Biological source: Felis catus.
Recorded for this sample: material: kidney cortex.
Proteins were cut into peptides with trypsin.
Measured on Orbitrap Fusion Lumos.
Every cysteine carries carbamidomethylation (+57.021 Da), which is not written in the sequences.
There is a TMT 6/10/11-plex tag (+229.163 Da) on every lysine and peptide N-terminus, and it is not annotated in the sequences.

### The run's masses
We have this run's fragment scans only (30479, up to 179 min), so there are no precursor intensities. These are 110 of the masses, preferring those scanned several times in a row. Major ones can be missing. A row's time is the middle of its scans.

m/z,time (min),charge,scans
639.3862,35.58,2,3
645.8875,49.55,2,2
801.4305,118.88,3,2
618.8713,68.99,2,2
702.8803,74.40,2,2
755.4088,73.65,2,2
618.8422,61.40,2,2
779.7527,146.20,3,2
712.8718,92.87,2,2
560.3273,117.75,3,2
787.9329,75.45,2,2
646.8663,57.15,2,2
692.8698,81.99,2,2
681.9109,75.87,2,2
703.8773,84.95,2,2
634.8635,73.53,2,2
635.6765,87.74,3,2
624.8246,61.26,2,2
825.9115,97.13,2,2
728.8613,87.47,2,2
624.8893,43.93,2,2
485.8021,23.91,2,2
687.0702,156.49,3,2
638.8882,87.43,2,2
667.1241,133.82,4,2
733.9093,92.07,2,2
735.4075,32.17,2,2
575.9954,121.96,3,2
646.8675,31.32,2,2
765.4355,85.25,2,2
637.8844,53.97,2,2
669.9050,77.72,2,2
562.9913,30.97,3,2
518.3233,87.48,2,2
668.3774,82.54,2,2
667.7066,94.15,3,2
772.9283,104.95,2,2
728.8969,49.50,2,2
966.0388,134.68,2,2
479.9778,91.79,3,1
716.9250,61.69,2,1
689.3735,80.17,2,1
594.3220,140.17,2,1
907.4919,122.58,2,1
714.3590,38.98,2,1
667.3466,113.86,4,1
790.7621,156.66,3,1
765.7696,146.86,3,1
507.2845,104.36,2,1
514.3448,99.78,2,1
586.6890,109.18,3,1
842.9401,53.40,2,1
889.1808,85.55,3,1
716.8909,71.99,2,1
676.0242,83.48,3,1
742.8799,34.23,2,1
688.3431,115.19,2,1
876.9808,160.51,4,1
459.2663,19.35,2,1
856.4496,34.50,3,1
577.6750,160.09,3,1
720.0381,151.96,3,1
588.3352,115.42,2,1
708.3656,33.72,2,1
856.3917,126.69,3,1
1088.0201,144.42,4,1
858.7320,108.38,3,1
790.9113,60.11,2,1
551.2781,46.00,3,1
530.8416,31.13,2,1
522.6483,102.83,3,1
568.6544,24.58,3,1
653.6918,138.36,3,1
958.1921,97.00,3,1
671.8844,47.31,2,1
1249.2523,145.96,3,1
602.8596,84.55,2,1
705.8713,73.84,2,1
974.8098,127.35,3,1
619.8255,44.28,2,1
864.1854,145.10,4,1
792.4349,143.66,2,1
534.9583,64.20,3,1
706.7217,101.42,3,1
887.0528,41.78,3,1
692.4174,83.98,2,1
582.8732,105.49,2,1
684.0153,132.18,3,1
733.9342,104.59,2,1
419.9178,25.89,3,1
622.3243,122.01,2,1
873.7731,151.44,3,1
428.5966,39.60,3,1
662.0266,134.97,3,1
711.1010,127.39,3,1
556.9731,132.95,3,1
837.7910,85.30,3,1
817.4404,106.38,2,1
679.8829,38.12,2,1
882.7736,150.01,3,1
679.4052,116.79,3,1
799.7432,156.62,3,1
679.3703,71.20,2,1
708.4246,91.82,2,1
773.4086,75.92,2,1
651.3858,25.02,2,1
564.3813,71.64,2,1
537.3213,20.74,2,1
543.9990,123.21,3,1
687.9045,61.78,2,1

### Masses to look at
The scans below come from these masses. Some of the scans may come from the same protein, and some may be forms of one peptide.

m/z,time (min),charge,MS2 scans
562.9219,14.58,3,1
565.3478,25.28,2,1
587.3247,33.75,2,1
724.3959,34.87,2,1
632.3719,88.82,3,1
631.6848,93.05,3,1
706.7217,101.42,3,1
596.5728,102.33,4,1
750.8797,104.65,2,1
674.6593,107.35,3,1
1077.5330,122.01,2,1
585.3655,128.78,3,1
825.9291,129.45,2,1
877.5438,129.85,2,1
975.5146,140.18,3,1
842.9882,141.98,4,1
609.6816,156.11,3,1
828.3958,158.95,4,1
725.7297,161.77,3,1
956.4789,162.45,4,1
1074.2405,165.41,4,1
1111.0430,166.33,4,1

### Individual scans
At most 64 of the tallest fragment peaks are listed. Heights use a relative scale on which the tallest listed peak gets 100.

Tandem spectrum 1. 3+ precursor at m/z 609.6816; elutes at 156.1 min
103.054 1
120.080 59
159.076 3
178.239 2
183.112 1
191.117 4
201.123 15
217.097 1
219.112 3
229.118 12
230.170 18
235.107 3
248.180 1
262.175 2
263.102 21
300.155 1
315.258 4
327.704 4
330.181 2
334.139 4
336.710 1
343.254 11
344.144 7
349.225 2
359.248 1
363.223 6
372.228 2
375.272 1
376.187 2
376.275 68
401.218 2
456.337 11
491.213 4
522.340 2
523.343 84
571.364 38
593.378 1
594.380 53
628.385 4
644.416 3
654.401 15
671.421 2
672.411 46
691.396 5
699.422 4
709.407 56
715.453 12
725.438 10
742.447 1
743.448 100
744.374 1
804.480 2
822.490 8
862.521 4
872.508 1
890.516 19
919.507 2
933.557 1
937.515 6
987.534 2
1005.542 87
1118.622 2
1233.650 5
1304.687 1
Best match: LLDTAFDLDAFK
Confidence: 99%
Protein: 2-oxoglutarate dehydrogenase complex component E1 (OGDH, A0ABI7XT75)
Marked peaks: {"120.080": "immonium F", "191.117": "int. AF-CO", "201.123": "int. LD-CO", "219.112": "int. AF", "229.118": "int. LD", "230.170": "whole tag", "235.107": "int. FD-CO", "262.175": "y2++", "263.102": "int. FD", "300.155": "int. LDA", "315.258": "a1", "334.139": "int. AFD", "343.254": "b1", "344.144": "int. DLD", "359.248": "y1-NH3", "376.187": "int. FDL", "376.275": "y1", "456.337": "b2", "491.213": "int. FDLD", "523.343": "y2", "571.364": "b3", "594.380": "y3", "644.416": "a4", "654.401": "b4-H2O", "672.411": "b4", "691.396": "y4-H2O", "709.407": "y4", "715.453": "a5", "725.438": "b5-H2O", "743.448": "b5", "804.480": "y5-H2O", "822.490": "y5", "862.521": "a6", "872.508": "b6-H2O", "890.516": "b6", "919.507": "y6-H2O", "937.515": "y6", "987.534": "b7-H2O", "1005.542": "b7", "1118.622": "b8", "1233.650": "b9", "1304.687": "b10"}

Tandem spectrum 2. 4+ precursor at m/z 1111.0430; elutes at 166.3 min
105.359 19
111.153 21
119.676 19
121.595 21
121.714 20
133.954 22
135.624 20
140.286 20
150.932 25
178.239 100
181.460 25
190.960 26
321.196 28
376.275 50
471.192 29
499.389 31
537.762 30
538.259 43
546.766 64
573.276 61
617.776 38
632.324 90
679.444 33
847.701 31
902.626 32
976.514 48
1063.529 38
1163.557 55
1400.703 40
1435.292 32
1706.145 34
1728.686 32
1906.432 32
Best match: LECPFDTAVQLAAYNLQAELGDYDLAEHSPELVSEFR picked at isotope +1
Confidence: 55%
Also possible: other (confidence 45%)
Protein: Band 4.1-like protein 5 (EPB41L5, A0ABI7WS61), if the peptide is right
Marked peaks: {"538.259": "y4", "632.324": "b3", "976.514": "y8", "1063.529": "y9", "1163.557": "b8", "1400.703": "y12"}

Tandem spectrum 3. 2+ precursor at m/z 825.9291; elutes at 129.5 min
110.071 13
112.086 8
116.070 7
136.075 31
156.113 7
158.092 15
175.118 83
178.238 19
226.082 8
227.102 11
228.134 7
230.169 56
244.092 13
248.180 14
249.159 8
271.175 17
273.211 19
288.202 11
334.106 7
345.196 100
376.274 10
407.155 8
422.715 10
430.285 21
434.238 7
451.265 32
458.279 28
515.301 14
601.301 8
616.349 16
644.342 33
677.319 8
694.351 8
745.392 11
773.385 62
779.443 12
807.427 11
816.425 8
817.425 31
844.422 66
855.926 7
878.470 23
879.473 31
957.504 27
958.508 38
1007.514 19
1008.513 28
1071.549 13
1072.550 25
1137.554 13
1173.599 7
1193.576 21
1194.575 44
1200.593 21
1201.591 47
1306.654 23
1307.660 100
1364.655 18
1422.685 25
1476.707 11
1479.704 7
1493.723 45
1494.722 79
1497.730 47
Best match: DLGEEALNEYLR
Confidence: 99%
Protein: 10-formyltetrahydrofolate dehydrogenase (ALDH1L1, A0ABI7XFW3)
Marked peaks: {"112.086": "immonium R-NH3", "136.075": "immonium Y", "158.092": "y1-NH3", "175.118": "y1", "226.082": "int. NE-H2O", "228.134": "int. LN", "230.169": "whole tag", "244.092": "int. NE", "271.175": "y2-NH3", "288.202": "y2", "345.196": "b1", "407.155": "int. NEY", "430.285": "a2", "434.238": "y3-NH3", "451.265": "y3", "458.279": "b2", "515.301": "b3", "616.349": "a4", "644.342": "b4", "677.319": "y5-NH3", "694.351": "y5", "745.392": "a5", "773.385": "b5", "807.427": "y6", "816.425": "a6", "844.422": "b6", "878.470": "y7", "957.504": "b7", "1007.514": "y8", "1071.549": "b8", "1193.576": "y10", "1200.593": "b9", "1306.654": "y11"}

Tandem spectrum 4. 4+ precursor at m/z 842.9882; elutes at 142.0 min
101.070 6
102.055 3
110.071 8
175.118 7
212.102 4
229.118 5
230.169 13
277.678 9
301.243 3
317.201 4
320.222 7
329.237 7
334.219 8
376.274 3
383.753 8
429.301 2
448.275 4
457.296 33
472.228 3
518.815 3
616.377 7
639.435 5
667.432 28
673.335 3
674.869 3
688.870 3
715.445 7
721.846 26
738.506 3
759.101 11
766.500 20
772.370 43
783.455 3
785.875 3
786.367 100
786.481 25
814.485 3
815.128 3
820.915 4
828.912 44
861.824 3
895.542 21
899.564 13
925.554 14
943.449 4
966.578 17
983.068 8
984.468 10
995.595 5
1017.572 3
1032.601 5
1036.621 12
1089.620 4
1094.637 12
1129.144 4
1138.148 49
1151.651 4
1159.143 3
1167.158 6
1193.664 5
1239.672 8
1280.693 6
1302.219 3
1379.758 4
Best match: VQPLVEAQPNVDKLVEDHLAVQSLIR
Confidence: 99%
Protein: 2-oxoglutarate dehydrogenase complex component E1 (OGDH, A0ABI7XT75)
Marked peaks: {"101.070": "immonium Q", "102.055": "immonium E", "110.071": "immonium H", "175.118": "y1", "212.102": "int. PN", "229.118": "int. VE", "230.169": "whole tag", "301.243": "a1", "329.237": "b1", "429.301": "a2", "457.296": "b2", "518.815": "y9++", "616.377": "y5", "639.435": "a4", "667.432": "b4", "715.445": "y6", "738.506": "a5", "759.101": "y18+++", "766.500": "b5", "783.455": "int. PNVDK", "786.481": "y7", "861.824": "b19+++", "895.542": "b6", "899.564": "y8", "925.554": "y14++", "966.578": "b7", "983.068": "y15++", "995.595": "b14++", "1032.601": "y16++", "1036.621": "y9", "1089.620": "y17++", "1094.637": "b8", "1129.144": "y18-H2O++", "1138.148": "y18++", "1151.651": "y10", "1167.158": "b17++", "1193.664": "y19-NH3++", "1280.693": "y11", "1302.219": "y21++", "1379.758": "y12"}

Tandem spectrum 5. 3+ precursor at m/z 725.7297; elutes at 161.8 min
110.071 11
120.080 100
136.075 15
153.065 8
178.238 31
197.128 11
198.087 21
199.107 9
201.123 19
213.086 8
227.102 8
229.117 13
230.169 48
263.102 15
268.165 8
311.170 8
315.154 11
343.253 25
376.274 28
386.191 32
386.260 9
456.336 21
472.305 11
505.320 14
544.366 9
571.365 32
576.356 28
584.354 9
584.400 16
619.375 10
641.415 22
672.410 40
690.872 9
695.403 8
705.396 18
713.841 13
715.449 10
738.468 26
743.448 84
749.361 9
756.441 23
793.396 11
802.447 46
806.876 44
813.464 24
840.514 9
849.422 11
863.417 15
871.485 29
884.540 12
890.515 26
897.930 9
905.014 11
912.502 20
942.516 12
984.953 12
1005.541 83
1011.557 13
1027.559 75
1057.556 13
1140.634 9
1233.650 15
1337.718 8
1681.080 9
Compared with scan 1, this peptide measures about 348.14 Da heavier. The peaks in common include that scan's b1, b2, b3, b4, b5, b6, b7 and b9. Moved by the same mass: that scan's y2 to 871.485 (y5 here), y3 to 942.516 (y6 here), y4 to 1057.556 (y7 here).
Best match: LLDTAFDLDAFKNFS
Confidence: 99%
Protein: 2-oxoglutarate dehydrogenase complex component E1 (OGDH, A0ABI7XT75)
Marked peaks: {"120.080": "immonium F", "230.169": "whole tag", "343.253": "b1", "456.336": "b2", "571.365": "b3", "619.375": "int. FKN", "672.410": "b4", "715.449": "a5", "743.448": "b5", "871.485": "y5", "890.515": "b6", "905.014": "b12++", "942.516": "y6", "1005.541": "b7", "1057.556": "y7", "1233.650": "b9"}

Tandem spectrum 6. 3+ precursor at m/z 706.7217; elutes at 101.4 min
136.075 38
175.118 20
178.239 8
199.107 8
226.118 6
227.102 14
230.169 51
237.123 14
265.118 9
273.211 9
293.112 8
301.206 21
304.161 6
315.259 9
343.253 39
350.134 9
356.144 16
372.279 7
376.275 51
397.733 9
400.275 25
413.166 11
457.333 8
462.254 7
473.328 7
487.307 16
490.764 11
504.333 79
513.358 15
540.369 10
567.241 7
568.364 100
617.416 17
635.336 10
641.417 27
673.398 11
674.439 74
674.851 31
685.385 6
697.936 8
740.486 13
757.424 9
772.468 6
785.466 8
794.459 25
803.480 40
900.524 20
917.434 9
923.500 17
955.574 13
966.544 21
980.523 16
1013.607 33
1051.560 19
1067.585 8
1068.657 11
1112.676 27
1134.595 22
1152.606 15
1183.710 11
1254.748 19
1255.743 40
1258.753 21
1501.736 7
Best match: LPQPEEGATYEGIQK
Confidence: 80%
Also possible: IPQPEEGATYEGIQK (confidence 15%)
Protein: 10-formyltetrahydrofolate dehydrogenase (ALDH1L1, A0ABI7XFW3)
Marked peaks under the best match: {"136.075": "immonium Y", "199.107": "int. PE-CO", "226.118": "int. PQ", "227.102": "int. PE", "230.169": "whole tag", "237.123": "int. TY-CO", "265.118": "int. TY", "293.112": "int. YE", "315.259": "a1", "343.253": "b1", "350.134": "int. YEG", "356.144": "int. PEE", "376.275": "y1", "413.166": "int. PEEG", "487.307": "y2-NH3", "504.333": "y2", "540.369": "a3", "568.364": "b3", "617.416": "y3", "674.439": "y4", "785.466": "y5-H2O", "794.459": "b5", "803.480": "y5", "923.500": "b6", "966.544": "y6", "980.523": "b7", "1051.560": "b8", "1067.585": "y7", "1134.595": "b9-H2O", "1152.606": "b9", "1501.736": "b12"}

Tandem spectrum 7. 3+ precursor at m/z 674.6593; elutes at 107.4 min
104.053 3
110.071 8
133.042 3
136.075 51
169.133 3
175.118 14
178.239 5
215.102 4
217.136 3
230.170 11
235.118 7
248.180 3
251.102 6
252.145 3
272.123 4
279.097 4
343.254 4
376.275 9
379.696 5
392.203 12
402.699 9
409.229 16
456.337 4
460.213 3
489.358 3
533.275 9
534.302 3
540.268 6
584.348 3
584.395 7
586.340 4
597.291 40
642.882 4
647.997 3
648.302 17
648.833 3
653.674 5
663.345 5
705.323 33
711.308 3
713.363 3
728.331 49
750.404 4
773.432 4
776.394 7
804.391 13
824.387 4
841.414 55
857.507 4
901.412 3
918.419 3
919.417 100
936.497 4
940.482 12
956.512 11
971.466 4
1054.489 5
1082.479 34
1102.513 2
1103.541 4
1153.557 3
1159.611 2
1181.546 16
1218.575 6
Best match: SSEN[+0.9840]GVDYVIMGMPHR
Confidence: 99%
Protein: 2-oxoglutarate dehydrogenase complex component E1 (OGDH, A0ABI7XT75)
Marked peaks: {"104.053": "immonium M", "110.071": "immonium H", "136.075": "immonium Y", "175.118": "y1", "215.102": "int. VD", "230.170": "whole tag", "235.118": "int. PH", "251.102": "int. DY-CO", "272.123": "int. N[+0.9840]GV", "279.097": "int. DY", "392.203": "y3-NH3", "409.229": "y3", "533.275": "b3", "540.268": "y4", "597.291": "y5", "648.302": "b4", "705.323": "b5", "711.308": "y6-NH3", "728.331": "y6", "776.394": "a6", "804.391": "b6", "824.387": "y7-NH3", "841.414": "y7", "901.412": "b7-H2O", "919.417": "b7", "940.482": "y8", "1054.489": "a8", "1082.479": "b8", "1103.541": "y9", "1153.557": "a9", "1181.546": "b9", "1218.575": "y10"}

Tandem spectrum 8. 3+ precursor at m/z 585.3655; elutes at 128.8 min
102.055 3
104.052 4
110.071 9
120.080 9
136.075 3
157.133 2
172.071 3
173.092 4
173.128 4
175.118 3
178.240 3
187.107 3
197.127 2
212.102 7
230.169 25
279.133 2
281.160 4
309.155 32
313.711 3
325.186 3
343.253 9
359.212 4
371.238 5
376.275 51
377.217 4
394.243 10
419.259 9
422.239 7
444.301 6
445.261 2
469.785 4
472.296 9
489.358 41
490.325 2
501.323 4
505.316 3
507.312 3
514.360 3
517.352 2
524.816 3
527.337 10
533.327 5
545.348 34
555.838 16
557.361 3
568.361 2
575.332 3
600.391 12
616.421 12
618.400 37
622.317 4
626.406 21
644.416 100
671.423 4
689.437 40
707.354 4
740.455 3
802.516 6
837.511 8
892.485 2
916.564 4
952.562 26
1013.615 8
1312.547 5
Best match: LTTVPPNIAELK
Confidence: 99%
Protein: Disease resistance R13L4/SHOC-2-like LRR domain-containing protein (RSU1, A0ABI7YST8)
Marked peaks: {"102.055": "immonium E", "197.127": "int. VP", "212.102": "int. PN", "230.169": "whole tag", "309.155": "int. PPN", "325.186": "int. PNI", "343.253": "b1", "376.275": "y1", "422.239": "int. PPNI", "444.301": "b2", "489.358": "y2", "507.312": "y7++", "517.352": "a3", "527.337": "b3-H2O", "545.348": "b3", "555.838": "y8++", "600.391": "y3-H2O", "616.421": "a4", "618.400": "y3", "622.317": "int. PPNIAE", "626.406": "b4-H2O", "644.416": "b4", "671.423": "y4-H2O", "689.437": "y4", "802.516": "y5", "916.564": "y6", "952.562": "b7", "1013.615": "y7"}

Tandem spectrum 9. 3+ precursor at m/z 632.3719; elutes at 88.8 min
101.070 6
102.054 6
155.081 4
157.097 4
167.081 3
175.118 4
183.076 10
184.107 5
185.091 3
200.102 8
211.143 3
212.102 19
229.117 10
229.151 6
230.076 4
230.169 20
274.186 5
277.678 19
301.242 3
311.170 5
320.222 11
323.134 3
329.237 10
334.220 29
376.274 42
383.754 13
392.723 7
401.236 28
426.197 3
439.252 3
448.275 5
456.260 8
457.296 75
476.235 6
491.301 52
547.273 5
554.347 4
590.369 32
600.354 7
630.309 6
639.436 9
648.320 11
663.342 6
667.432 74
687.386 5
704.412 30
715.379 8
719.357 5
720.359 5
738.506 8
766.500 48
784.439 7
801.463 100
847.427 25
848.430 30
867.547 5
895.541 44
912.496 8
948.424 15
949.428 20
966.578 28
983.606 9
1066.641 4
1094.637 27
Compared with scan 4, the neutral mass is about 1473.83 Da lighter. The peaks in common include that scan's b1, b2, b4, b5, b6, b7 and b8. Moved by the same mass, divided by the ion's charge: scan 4's y18++ to 401.236 (y5++ here).
Best match: VQPLVEAQPNVDK
Confidence: 99%
Protein: 2-oxoglutarate dehydrogenase complex component E1 (OGDH, A0ABI7XT75)
Marked peaks: {"101.070": "immonium Q", "102.054": "immonium E", "184.107": "int. PN-CO", "200.102": "int. AQ", "211.143": "int. PL", "212.102": "int. PN", "229.117": "int. VE", "230.169": "whole tag", "301.242": "a1", "311.170": "int. PNV", "329.237": "b1", "376.274": "y1", "392.723": "y5-NH3++", "401.236": "y5++", "426.197": "int. EAQP", "439.252": "int. PLVE", "456.260": "y6-H2O++", "457.296": "b2", "491.301": "y2", "554.347": "b3", "590.369": "y3", "639.436": "a4", "667.432": "b4", "687.386": "y4-NH3", "704.412": "y4", "738.506": "a5", "766.500": "b5", "784.439": "y5-NH3", "801.463": "y5", "867.547": "a6", "895.541": "b6", "912.496": "y6-NH3", "966.578": "b7", "1066.641": "a8", "1094.637": "b8"}

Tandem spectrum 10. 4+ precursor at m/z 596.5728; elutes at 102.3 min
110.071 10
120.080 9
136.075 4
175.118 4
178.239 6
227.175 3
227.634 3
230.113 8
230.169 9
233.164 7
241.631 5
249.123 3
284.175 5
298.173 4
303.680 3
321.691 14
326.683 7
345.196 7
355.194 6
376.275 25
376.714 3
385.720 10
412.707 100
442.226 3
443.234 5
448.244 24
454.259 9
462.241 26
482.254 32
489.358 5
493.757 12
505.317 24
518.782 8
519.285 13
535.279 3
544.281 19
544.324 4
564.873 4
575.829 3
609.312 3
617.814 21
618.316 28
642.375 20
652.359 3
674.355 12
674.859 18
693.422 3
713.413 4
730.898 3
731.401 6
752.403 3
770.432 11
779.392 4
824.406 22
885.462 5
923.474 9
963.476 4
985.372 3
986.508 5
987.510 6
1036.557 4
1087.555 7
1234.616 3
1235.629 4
Best match: DHLGGDVLLFTTDGAHEK
Confidence: 99%
Protein: Beta-galactosidase (GLB1, O19015)
Marked peaks: {"110.071": "immonium H", "120.080": "immonium F", "227.175": "int. LL", "230.169": "whole tag", "241.631": "b2++", "249.123": "int. FT", "298.173": "b3++", "321.691": "y3++", "326.683": "b4++", "345.196": "b1", "355.194": "b5++", "376.275": "y1", "376.714": "y5-H2O++", "385.720": "y5++", "412.707": "b6++", "443.234": "y6++", "454.259": "a2", "462.241": "b7++", "482.254": "b2", "493.757": "y7++", "505.317": "y2", "518.782": "b8++", "535.279": "y8-H2O++", "544.281": "y8++", "617.814": "y9++", "618.316": "y9++ M+1", "642.375": "y3", "652.359": "b4", "674.355": "y10++", "674.859": "y10++ M+1", "713.413": "y4", "730.898": "y11++", "731.401": "y11++ M+1", "770.432": "y5", "824.406": "b6", "885.462": "y6", "923.474": "b7", "986.508": "y7", "987.510": "y7 M+1", "1036.557": "b8", "1087.555": "y8", "1234.616": "y9", "1235.629": "y9 M+1"}

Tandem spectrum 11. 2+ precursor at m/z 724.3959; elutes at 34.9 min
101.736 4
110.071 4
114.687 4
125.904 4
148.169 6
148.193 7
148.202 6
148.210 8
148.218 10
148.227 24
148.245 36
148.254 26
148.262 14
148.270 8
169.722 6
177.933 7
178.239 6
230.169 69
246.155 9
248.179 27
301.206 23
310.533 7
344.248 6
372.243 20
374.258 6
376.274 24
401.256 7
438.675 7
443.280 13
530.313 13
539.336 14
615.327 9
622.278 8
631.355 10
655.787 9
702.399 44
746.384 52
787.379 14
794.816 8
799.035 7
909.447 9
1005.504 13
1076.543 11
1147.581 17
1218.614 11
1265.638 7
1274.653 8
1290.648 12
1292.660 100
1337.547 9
Best match: AAASTDYYK
Confidence: 99%
Protein: Pyruvate dehydrogenase E1 component subunit alpha (PDHA1, A0ABI7VXP2)
Marked peaks: {"230.169": "whole tag", "301.206": "b1", "344.248": "a2", "372.243": "b2", "376.274": "y1", "443.280": "b3", "530.313": "b4", "539.336": "y2", "631.355": "b5", "702.399": "y3", "746.384": "b6", "909.447": "b7", "1005.504": "y6", "1076.543": "y7", "1147.581": "y8"}

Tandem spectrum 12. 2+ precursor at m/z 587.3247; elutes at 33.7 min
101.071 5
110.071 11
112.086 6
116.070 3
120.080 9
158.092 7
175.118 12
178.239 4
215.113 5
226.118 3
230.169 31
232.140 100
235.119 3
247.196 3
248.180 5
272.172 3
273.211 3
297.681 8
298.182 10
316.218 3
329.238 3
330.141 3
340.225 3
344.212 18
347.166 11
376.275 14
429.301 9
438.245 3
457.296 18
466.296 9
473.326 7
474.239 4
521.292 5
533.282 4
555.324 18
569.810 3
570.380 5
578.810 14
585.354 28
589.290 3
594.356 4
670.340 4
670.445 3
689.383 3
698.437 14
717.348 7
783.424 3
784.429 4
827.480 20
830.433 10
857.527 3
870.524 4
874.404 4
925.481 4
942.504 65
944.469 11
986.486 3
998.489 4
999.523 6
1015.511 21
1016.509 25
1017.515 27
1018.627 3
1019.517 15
Best match: NIQLEDGR
Confidence: 99%
Protein: 10-formyltetrahydrofolate dehydrogenase (ALDH1L1, A0ABI7XFW3)
Marked peaks: {"101.071": "immonium Q", "112.086": "immonium R-NH3", "158.092": "y1-NH3", "175.118": "y1", "215.113": "y2-NH3", "230.169": "whole tag", "232.140": "y2", "316.218": "a1", "330.141": "y3-NH3", "344.212": "b1", "347.166": "y3", "429.301": "a2", "457.296": "b2", "578.810": "parent-NH3++", "585.354": "b3", "589.290": "y5", "670.445": "a4", "698.437": "b4", "717.348": "y6", "827.480": "b5", "830.433": "y7", "925.481": "b6-NH3", "942.504": "b6", "999.523": "b7"}

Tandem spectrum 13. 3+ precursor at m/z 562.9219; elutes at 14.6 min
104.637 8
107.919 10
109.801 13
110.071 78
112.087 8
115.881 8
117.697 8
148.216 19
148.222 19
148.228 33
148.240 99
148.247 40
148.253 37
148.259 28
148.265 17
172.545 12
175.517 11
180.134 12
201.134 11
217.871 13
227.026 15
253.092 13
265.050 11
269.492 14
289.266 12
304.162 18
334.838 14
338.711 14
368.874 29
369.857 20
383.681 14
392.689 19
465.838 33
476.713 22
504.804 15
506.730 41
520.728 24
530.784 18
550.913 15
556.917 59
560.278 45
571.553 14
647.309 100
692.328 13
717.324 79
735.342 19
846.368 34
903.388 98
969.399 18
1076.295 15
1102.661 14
Best match: NEEDEGHSNSSPR
Confidence: 90%
Protein: RRM domain-containing protein (HNRNPD, A0ABI7Z445)
Marked peaks: {"110.071": "immonium H", "112.087": "immonium R-NH3", "383.681": "y7-H2O++", "392.689": "y7++", "476.713": "y9-H2O++", "520.728": "b7++", "556.917": "parent-H2O+++", "560.278": "y5", "647.309": "y6", "717.324": "b4", "846.368": "b5", "903.388": "b6"}

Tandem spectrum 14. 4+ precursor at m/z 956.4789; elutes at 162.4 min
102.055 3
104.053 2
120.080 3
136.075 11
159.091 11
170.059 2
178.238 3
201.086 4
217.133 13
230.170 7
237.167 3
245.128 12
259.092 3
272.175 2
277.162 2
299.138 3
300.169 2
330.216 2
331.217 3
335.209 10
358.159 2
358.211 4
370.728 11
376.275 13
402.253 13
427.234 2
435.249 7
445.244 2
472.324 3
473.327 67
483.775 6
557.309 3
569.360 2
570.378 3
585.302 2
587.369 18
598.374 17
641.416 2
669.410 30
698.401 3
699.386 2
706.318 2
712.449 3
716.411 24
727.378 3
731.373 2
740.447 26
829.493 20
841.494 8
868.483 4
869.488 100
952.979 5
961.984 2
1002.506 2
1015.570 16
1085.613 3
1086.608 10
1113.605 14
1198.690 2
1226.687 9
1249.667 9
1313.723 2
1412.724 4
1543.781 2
Best match: TAPVAAEPFLSGTSSNYVEEMYYAWLENPK
Confidence: 99%
Protein: 2-oxoglutarate dehydrogenase complex component E1 (OGDH, A0ABI7XT75)
Marked peaks: {"102.055": "immonium E", "104.053": "immonium M", "120.080": "immonium F", "136.075": "immonium Y", "159.091": "immonium W", "201.086": "int. AE", "217.133": "int. PF-CO", "230.170": "whole tag", "237.167": "y2++", "245.128": "int. PF", "259.092": "int. EE", "272.175": "int. WL-CO", "300.169": "int. WL", "331.217": "b1", "358.159": "int. VEE", "358.211": "int. PFL", "376.275": "y1", "402.253": "b2", "445.244": "int. PFLS", "473.327": "y2", "569.360": "y3-H2O", "570.378": "a4", "587.369": "y3", "598.374": "b4", "641.416": "a5", "669.410": "b5", "698.401": "y4-H2O", "699.386": "y4-NH3", "712.449": "a6", "716.411": "y4", "740.447": "b6", "829.493": "y5", "841.494": "a7", "869.488": "b7", "1015.570": "y6", "1085.613": "a9", "1086.608": "y7", "1113.605": "b9", "1198.690": "a10", "1226.687": "b10", "1249.667": "y8", "1313.723": "b11", "1412.724": "y9", "1543.781": "y10"}

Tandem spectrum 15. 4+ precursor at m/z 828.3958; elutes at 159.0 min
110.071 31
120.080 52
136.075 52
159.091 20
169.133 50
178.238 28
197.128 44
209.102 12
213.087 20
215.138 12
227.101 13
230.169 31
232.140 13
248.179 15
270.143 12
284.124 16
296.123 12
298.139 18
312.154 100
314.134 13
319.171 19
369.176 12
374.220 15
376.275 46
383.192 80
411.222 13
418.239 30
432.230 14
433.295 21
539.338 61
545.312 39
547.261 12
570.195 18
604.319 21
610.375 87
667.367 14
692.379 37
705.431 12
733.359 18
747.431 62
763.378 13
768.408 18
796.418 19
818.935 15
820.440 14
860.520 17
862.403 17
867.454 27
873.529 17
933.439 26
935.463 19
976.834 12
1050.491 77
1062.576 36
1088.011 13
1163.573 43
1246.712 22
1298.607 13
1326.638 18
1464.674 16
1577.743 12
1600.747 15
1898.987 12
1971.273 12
Best match: SDLFQDDLYPDTAGPEAALEAEEWVSGR
Confidence: 99%
Protein: Coronin (CORO1B, A0ABI8A6A9)
Marked peaks: {"120.080": "immonium F", "136.075": "immonium Y", "159.091": "immonium W", "230.169": "whole tag", "232.140": "y2", "284.124": "int. GPE", "296.123": "int. PDT-H2O", "298.139": "int. PEA", "314.134": "int. PDT", "319.171": "y3", "369.176": "int. PEAA", "418.239": "y4", "432.230": "b2", "545.312": "b3", "604.319": "y5", "692.379": "b4", "733.359": "y6", "820.440": "b5", "862.403": "y7", "933.439": "y8", "935.463": "b6", "1050.491": "b7", "1163.573": "b8", "1326.638": "b9", "1600.747": "y15"}

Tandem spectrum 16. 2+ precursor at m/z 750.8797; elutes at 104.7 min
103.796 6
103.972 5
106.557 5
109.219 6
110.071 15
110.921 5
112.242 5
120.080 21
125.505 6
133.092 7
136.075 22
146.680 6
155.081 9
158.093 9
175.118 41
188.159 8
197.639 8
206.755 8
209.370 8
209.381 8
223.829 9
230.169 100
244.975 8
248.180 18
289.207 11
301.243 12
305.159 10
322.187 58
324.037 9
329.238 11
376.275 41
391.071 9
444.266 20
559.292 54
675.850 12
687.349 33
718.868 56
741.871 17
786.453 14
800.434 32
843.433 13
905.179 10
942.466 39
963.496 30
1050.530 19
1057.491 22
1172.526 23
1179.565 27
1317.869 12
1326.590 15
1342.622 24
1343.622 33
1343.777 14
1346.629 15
Best match: VDDQIYSEFR
Confidence: 99%
Protein: Polysaccharide biosynthesis domain-containing protein (PBDC1, A0ABI7VRZ0)
Marked peaks: {"120.080": "immonium F", "136.075": "immonium Y", "158.093": "y1-NH3", "175.118": "y1", "230.169": "whole tag", "301.243": "a1", "305.159": "y2-NH3", "322.187": "y2", "329.238": "b1", "444.266": "b2", "559.292": "b3", "687.349": "b4", "741.871": "parent-H2O++", "800.434": "b5", "942.466": "y7", "963.496": "b6", "1050.530": "b7", "1057.491": "y8", "1172.526": "y9", "1179.565": "b8"}

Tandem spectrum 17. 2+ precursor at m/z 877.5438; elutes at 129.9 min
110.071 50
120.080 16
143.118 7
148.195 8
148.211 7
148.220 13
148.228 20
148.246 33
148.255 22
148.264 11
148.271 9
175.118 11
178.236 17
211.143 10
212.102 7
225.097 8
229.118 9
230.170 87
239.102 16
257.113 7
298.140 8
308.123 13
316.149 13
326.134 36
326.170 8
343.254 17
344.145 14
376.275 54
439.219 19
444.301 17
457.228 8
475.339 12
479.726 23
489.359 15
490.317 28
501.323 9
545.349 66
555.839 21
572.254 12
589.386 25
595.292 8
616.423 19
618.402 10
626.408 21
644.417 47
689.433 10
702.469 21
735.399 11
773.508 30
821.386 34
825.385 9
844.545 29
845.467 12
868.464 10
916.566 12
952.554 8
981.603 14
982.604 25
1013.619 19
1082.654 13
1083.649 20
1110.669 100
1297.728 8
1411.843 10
Same neutral mass as scan 8, in a different charge state. Recurring here: that scan's b4, y1, y2, y3, y4, y6, y7 and y8++.
Best match: LTTVPPNIAELK
Confidence: 99%
Protein: Disease resistance R13L4/SHOC-2-like LRR domain-containing protein (RSU1, A0ABI7YST8)
Marked peaks: {"230.170": "whole tag", "343.254": "b1", "376.275": "y1", "444.301": "b2", "489.359": "y2", "545.349": "b3", "555.839": "y8++", "616.423": "a4", "618.402": "y3", "626.408": "b4-H2O", "644.417": "b4", "689.433": "y4", "916.566": "y6", "1013.619": "y7", "1110.669": "y8", "1411.843": "y11"}

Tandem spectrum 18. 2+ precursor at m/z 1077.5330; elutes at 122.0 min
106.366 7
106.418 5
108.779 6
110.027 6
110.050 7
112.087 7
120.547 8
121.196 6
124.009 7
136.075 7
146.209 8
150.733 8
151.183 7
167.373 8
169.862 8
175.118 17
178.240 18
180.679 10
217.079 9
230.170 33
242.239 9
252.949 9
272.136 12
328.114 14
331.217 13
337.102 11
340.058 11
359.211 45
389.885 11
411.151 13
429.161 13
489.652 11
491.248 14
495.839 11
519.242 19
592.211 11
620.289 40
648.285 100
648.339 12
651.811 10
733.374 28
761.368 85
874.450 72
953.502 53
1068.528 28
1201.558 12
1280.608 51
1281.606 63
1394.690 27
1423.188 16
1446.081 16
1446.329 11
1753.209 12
Best match: ECEILPDDTVSTLYNR
Confidence: 99%
Protein: 10-formyltetrahydrofolate dehydrogenase (ALDH1L1, A0ABI7XFW3)
Marked peaks: {"112.087": "immonium R-NH3", "136.075": "immonium Y", "175.118": "y1", "217.079": "int. DT", "230.170": "whole tag", "272.136": "y2-NH3", "328.114": "int. PDD", "331.217": "a1", "359.211": "b1", "429.161": "int. PDDT", "491.248": "a2", "519.242": "b2", "620.289": "a3", "648.285": "b3", "648.339": "y5-H2O", "733.374": "a4", "761.368": "b4", "874.450": "b5", "953.502": "y8", "1068.528": "y9", "1201.558": "b8", "1280.608": "y11", "1281.606": "y11 M+1"}

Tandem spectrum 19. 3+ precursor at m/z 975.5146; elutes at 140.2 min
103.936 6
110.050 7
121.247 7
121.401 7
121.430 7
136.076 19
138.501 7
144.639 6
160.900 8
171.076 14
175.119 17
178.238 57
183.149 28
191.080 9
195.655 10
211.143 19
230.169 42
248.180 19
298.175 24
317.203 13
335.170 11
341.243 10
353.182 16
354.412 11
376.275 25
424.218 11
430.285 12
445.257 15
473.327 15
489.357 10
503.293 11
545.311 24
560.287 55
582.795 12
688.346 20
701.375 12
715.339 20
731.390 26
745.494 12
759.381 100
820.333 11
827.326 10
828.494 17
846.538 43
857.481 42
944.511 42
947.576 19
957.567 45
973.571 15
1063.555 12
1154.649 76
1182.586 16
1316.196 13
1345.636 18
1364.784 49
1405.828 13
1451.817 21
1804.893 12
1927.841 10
Best match: NTN[+0.9840]AGAPPGTAYQSPLPLSPGSLSAVAR
Confidence: 85%
Also possible: other (confidence 15%)
Protein: 2-oxoglutarate dehydrogenase complex component E1 (OGDH, A0ABI7XT75)
Marked peaks: {"136.076": "immonium Y", "175.119": "y1", "183.149": "int. PL-CO", "211.143": "int. PL", "230.169": "whole tag", "298.175": "int. SPL", "353.182": "int. PPGT", "424.218": "int. PPGTA", "445.257": "b2", "503.293": "y5", "560.287": "b3", "688.346": "b5", "731.390": "a6", "759.381": "b6", "857.481": "y9", "944.511": "y10", "1154.649": "y12", "1182.586": "b11", "1364.784": "y14", "1451.817": "y15"}

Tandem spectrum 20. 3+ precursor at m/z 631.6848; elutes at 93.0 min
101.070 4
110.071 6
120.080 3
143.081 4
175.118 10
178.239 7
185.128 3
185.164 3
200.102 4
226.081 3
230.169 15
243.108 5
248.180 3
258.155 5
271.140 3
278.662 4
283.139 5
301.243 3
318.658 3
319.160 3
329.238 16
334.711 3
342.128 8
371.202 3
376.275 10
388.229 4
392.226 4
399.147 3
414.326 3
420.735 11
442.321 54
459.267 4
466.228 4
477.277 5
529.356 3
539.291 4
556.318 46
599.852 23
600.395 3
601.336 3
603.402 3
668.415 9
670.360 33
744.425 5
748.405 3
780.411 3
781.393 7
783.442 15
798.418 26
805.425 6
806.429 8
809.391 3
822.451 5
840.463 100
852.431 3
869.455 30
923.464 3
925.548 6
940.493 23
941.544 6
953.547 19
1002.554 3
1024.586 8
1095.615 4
Best match: VIPEDGLAAQNPANVR
Confidence: 99%
Protein: 2-oxoglutarate dehydrogenase complex component E1 (OGDH, A0ABI7XT75)
Marked peaks: {"101.070": "immonium Q", "143.081": "int. AA", "175.118": "y1", "185.128": "int. LA", "200.102": "int. AQ", "230.169": "whole tag", "243.108": "int. QN", "271.140": "int. AAQ", "278.662": "y5++", "283.139": "int. NPA", "301.243": "a1", "329.238": "b1", "342.128": "int. PED", "371.202": "y3-NH3", "388.229": "y3", "399.147": "int. PEDG", "414.326": "a2", "442.321": "b2", "459.267": "y4", "539.291": "y5-NH3", "556.318": "y5", "668.415": "b4", "670.360": "y6", "781.393": "y7-NH3", "783.442": "b5", "798.418": "y7", "822.451": "b6-H2O", "840.463": "b6", "852.431": "y8-NH3", "869.455": "y8", "923.464": "y9-NH3", "925.548": "a7", "940.493": "y9", "953.547": "b7", "1024.586": "b8", "1095.615": "b9"}

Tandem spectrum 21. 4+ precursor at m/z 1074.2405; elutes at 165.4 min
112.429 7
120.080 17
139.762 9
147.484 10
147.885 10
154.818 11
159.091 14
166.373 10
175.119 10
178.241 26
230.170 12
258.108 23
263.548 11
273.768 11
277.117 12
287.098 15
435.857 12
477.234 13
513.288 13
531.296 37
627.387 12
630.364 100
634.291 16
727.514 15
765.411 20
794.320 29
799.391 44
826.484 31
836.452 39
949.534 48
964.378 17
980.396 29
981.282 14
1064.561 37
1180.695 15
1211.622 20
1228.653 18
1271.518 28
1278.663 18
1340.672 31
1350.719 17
Best match: ATEVPVSWESFNNGDCFILDLGNDIYQWCGSNSNR
Confidence: 90%
Protein: Gelsolin (GSN, A0ABI7X3H6)
Marked peaks: {"120.080": "immonium F", "159.091": "immonium W", "175.119": "y1", "230.170": "whole tag", "287.098": "int. NGD", "513.288": "b3-H2O", "531.296": "b3", "630.364": "b4", "634.291": "y6", "794.320": "y7", "826.484": "b6", "980.396": "y8", "1271.518": "y10"}

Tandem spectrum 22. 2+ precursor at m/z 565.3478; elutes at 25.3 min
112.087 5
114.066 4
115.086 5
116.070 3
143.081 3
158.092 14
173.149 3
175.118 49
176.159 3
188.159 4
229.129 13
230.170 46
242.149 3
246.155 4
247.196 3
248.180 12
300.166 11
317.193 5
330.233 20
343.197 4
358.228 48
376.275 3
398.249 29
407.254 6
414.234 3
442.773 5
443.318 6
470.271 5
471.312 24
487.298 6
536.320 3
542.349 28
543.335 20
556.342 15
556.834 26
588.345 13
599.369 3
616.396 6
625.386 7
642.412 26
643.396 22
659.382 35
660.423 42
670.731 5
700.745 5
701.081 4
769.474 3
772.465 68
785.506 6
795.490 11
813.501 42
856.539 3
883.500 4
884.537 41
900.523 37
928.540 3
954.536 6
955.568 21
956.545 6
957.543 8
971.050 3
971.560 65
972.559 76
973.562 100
Best match: QSVVGLAAR
Confidence: 99%
Protein: non-specific serine/threonine protein kinase (PINK1, A0ABI7ZZ73)
Marked peaks: {"112.087": "immonium R-NH3", "158.092": "y1-NH3", "175.118": "y1", "229.129": "y2-NH3", "230.170": "whole tag", "242.149": "int. GLA", "246.155": "y2", "300.166": "y3-NH3", "317.193": "y3", "330.233": "a1", "343.197": "int. SVVG", "358.228": "b1", "470.271": "y5-NH3", "487.298": "y5", "556.342": "parent-H2O++", "556.834": "parent-NH3++", "625.386": "b4-H2O", "643.396": "b4", "772.465": "y8", "785.506": "a6", "795.490": "b6-H2O", "813.501": "b6", "856.539": "a7", "884.537": "b7", "955.568": "b8"}

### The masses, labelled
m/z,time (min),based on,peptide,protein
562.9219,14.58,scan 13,NEEDEGHSNSSPR,HNRNPD
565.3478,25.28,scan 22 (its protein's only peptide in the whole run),QSVVGLAAR,PINK1 (rests on one peptide)
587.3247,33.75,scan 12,NIQLEDGR,ALDH1L1
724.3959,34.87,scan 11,AAASTDYYK,PDHA1
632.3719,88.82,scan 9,VQPLVEAQPNVDK,OGDH
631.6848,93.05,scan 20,VIPEDGLAAQNPANVR,OGDH
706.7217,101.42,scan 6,LPQPEEGATYEGIQK (I or L uncertain),ALDH1L1
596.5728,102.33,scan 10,DHLGGDVLLFTTDGAHEK,GLB1
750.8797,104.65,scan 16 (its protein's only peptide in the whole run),VDDQIYSEFR,PBDC1 (rests on one peptide)
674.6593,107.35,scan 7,SSEN[+0.9840]GVDYVIMGMPHR,OGDH
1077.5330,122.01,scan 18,ECEILPDDTVSTLYNR,ALDH1L1
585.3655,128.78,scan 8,LTTVPPNIAELK,RSU1
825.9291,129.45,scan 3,DLGEEALNEYLR,ALDH1L1
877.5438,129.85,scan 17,LTTVPPNIAELK,RSU1
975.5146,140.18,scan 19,NTN[+0.9840]AGAPPGTAYQSPLPLSPGSLSAVAR,OGDH
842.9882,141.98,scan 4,VQPLVEAQPNVDKLVEDHLAVQSLIR,OGDH
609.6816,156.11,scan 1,LLDTAFDLDAFK,OGDH
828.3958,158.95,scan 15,SDLFQDDLYPDTAGPEAALEAEEWVSGR,CORO1B
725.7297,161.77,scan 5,LLDTAFDLDAFKNFS,OGDH
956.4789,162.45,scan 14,TAPVAAEPFLSGTSSNYVEEMYYAWLENPK,OGDH
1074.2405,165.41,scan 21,ATEVPVSWESFNNGDCFILDLGNDIYQWCGSNSNR,GSN
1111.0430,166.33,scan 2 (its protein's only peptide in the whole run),LECPFDTAVQLAAYNLQAELGDYDLAEHSPELVSEFR picked at isotope +1 (uncertain),"EPB41L5, if the peptide is right (rests on one peptide)"

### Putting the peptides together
- Scans 1, 4, 5, 7, 9, 14, 19 and 20: 8 peptides of 2-oxoglutarate dehydrogenase complex component E1 (OGDH, A0ABI7XT75). These scans cover residues 52-81, 93-146, 308-323, 895-910 and 1020-1034 of its 1034 residues.
- Scans 3, 6, 12 and 18: 4 peptides of 10-formyltetrahydrofolate dehydrogenase (ALDH1L1, A0ABI7XFW3). These scans cover residues 151-166, 191-205, 291-298 and 883-894 of its 902 residues.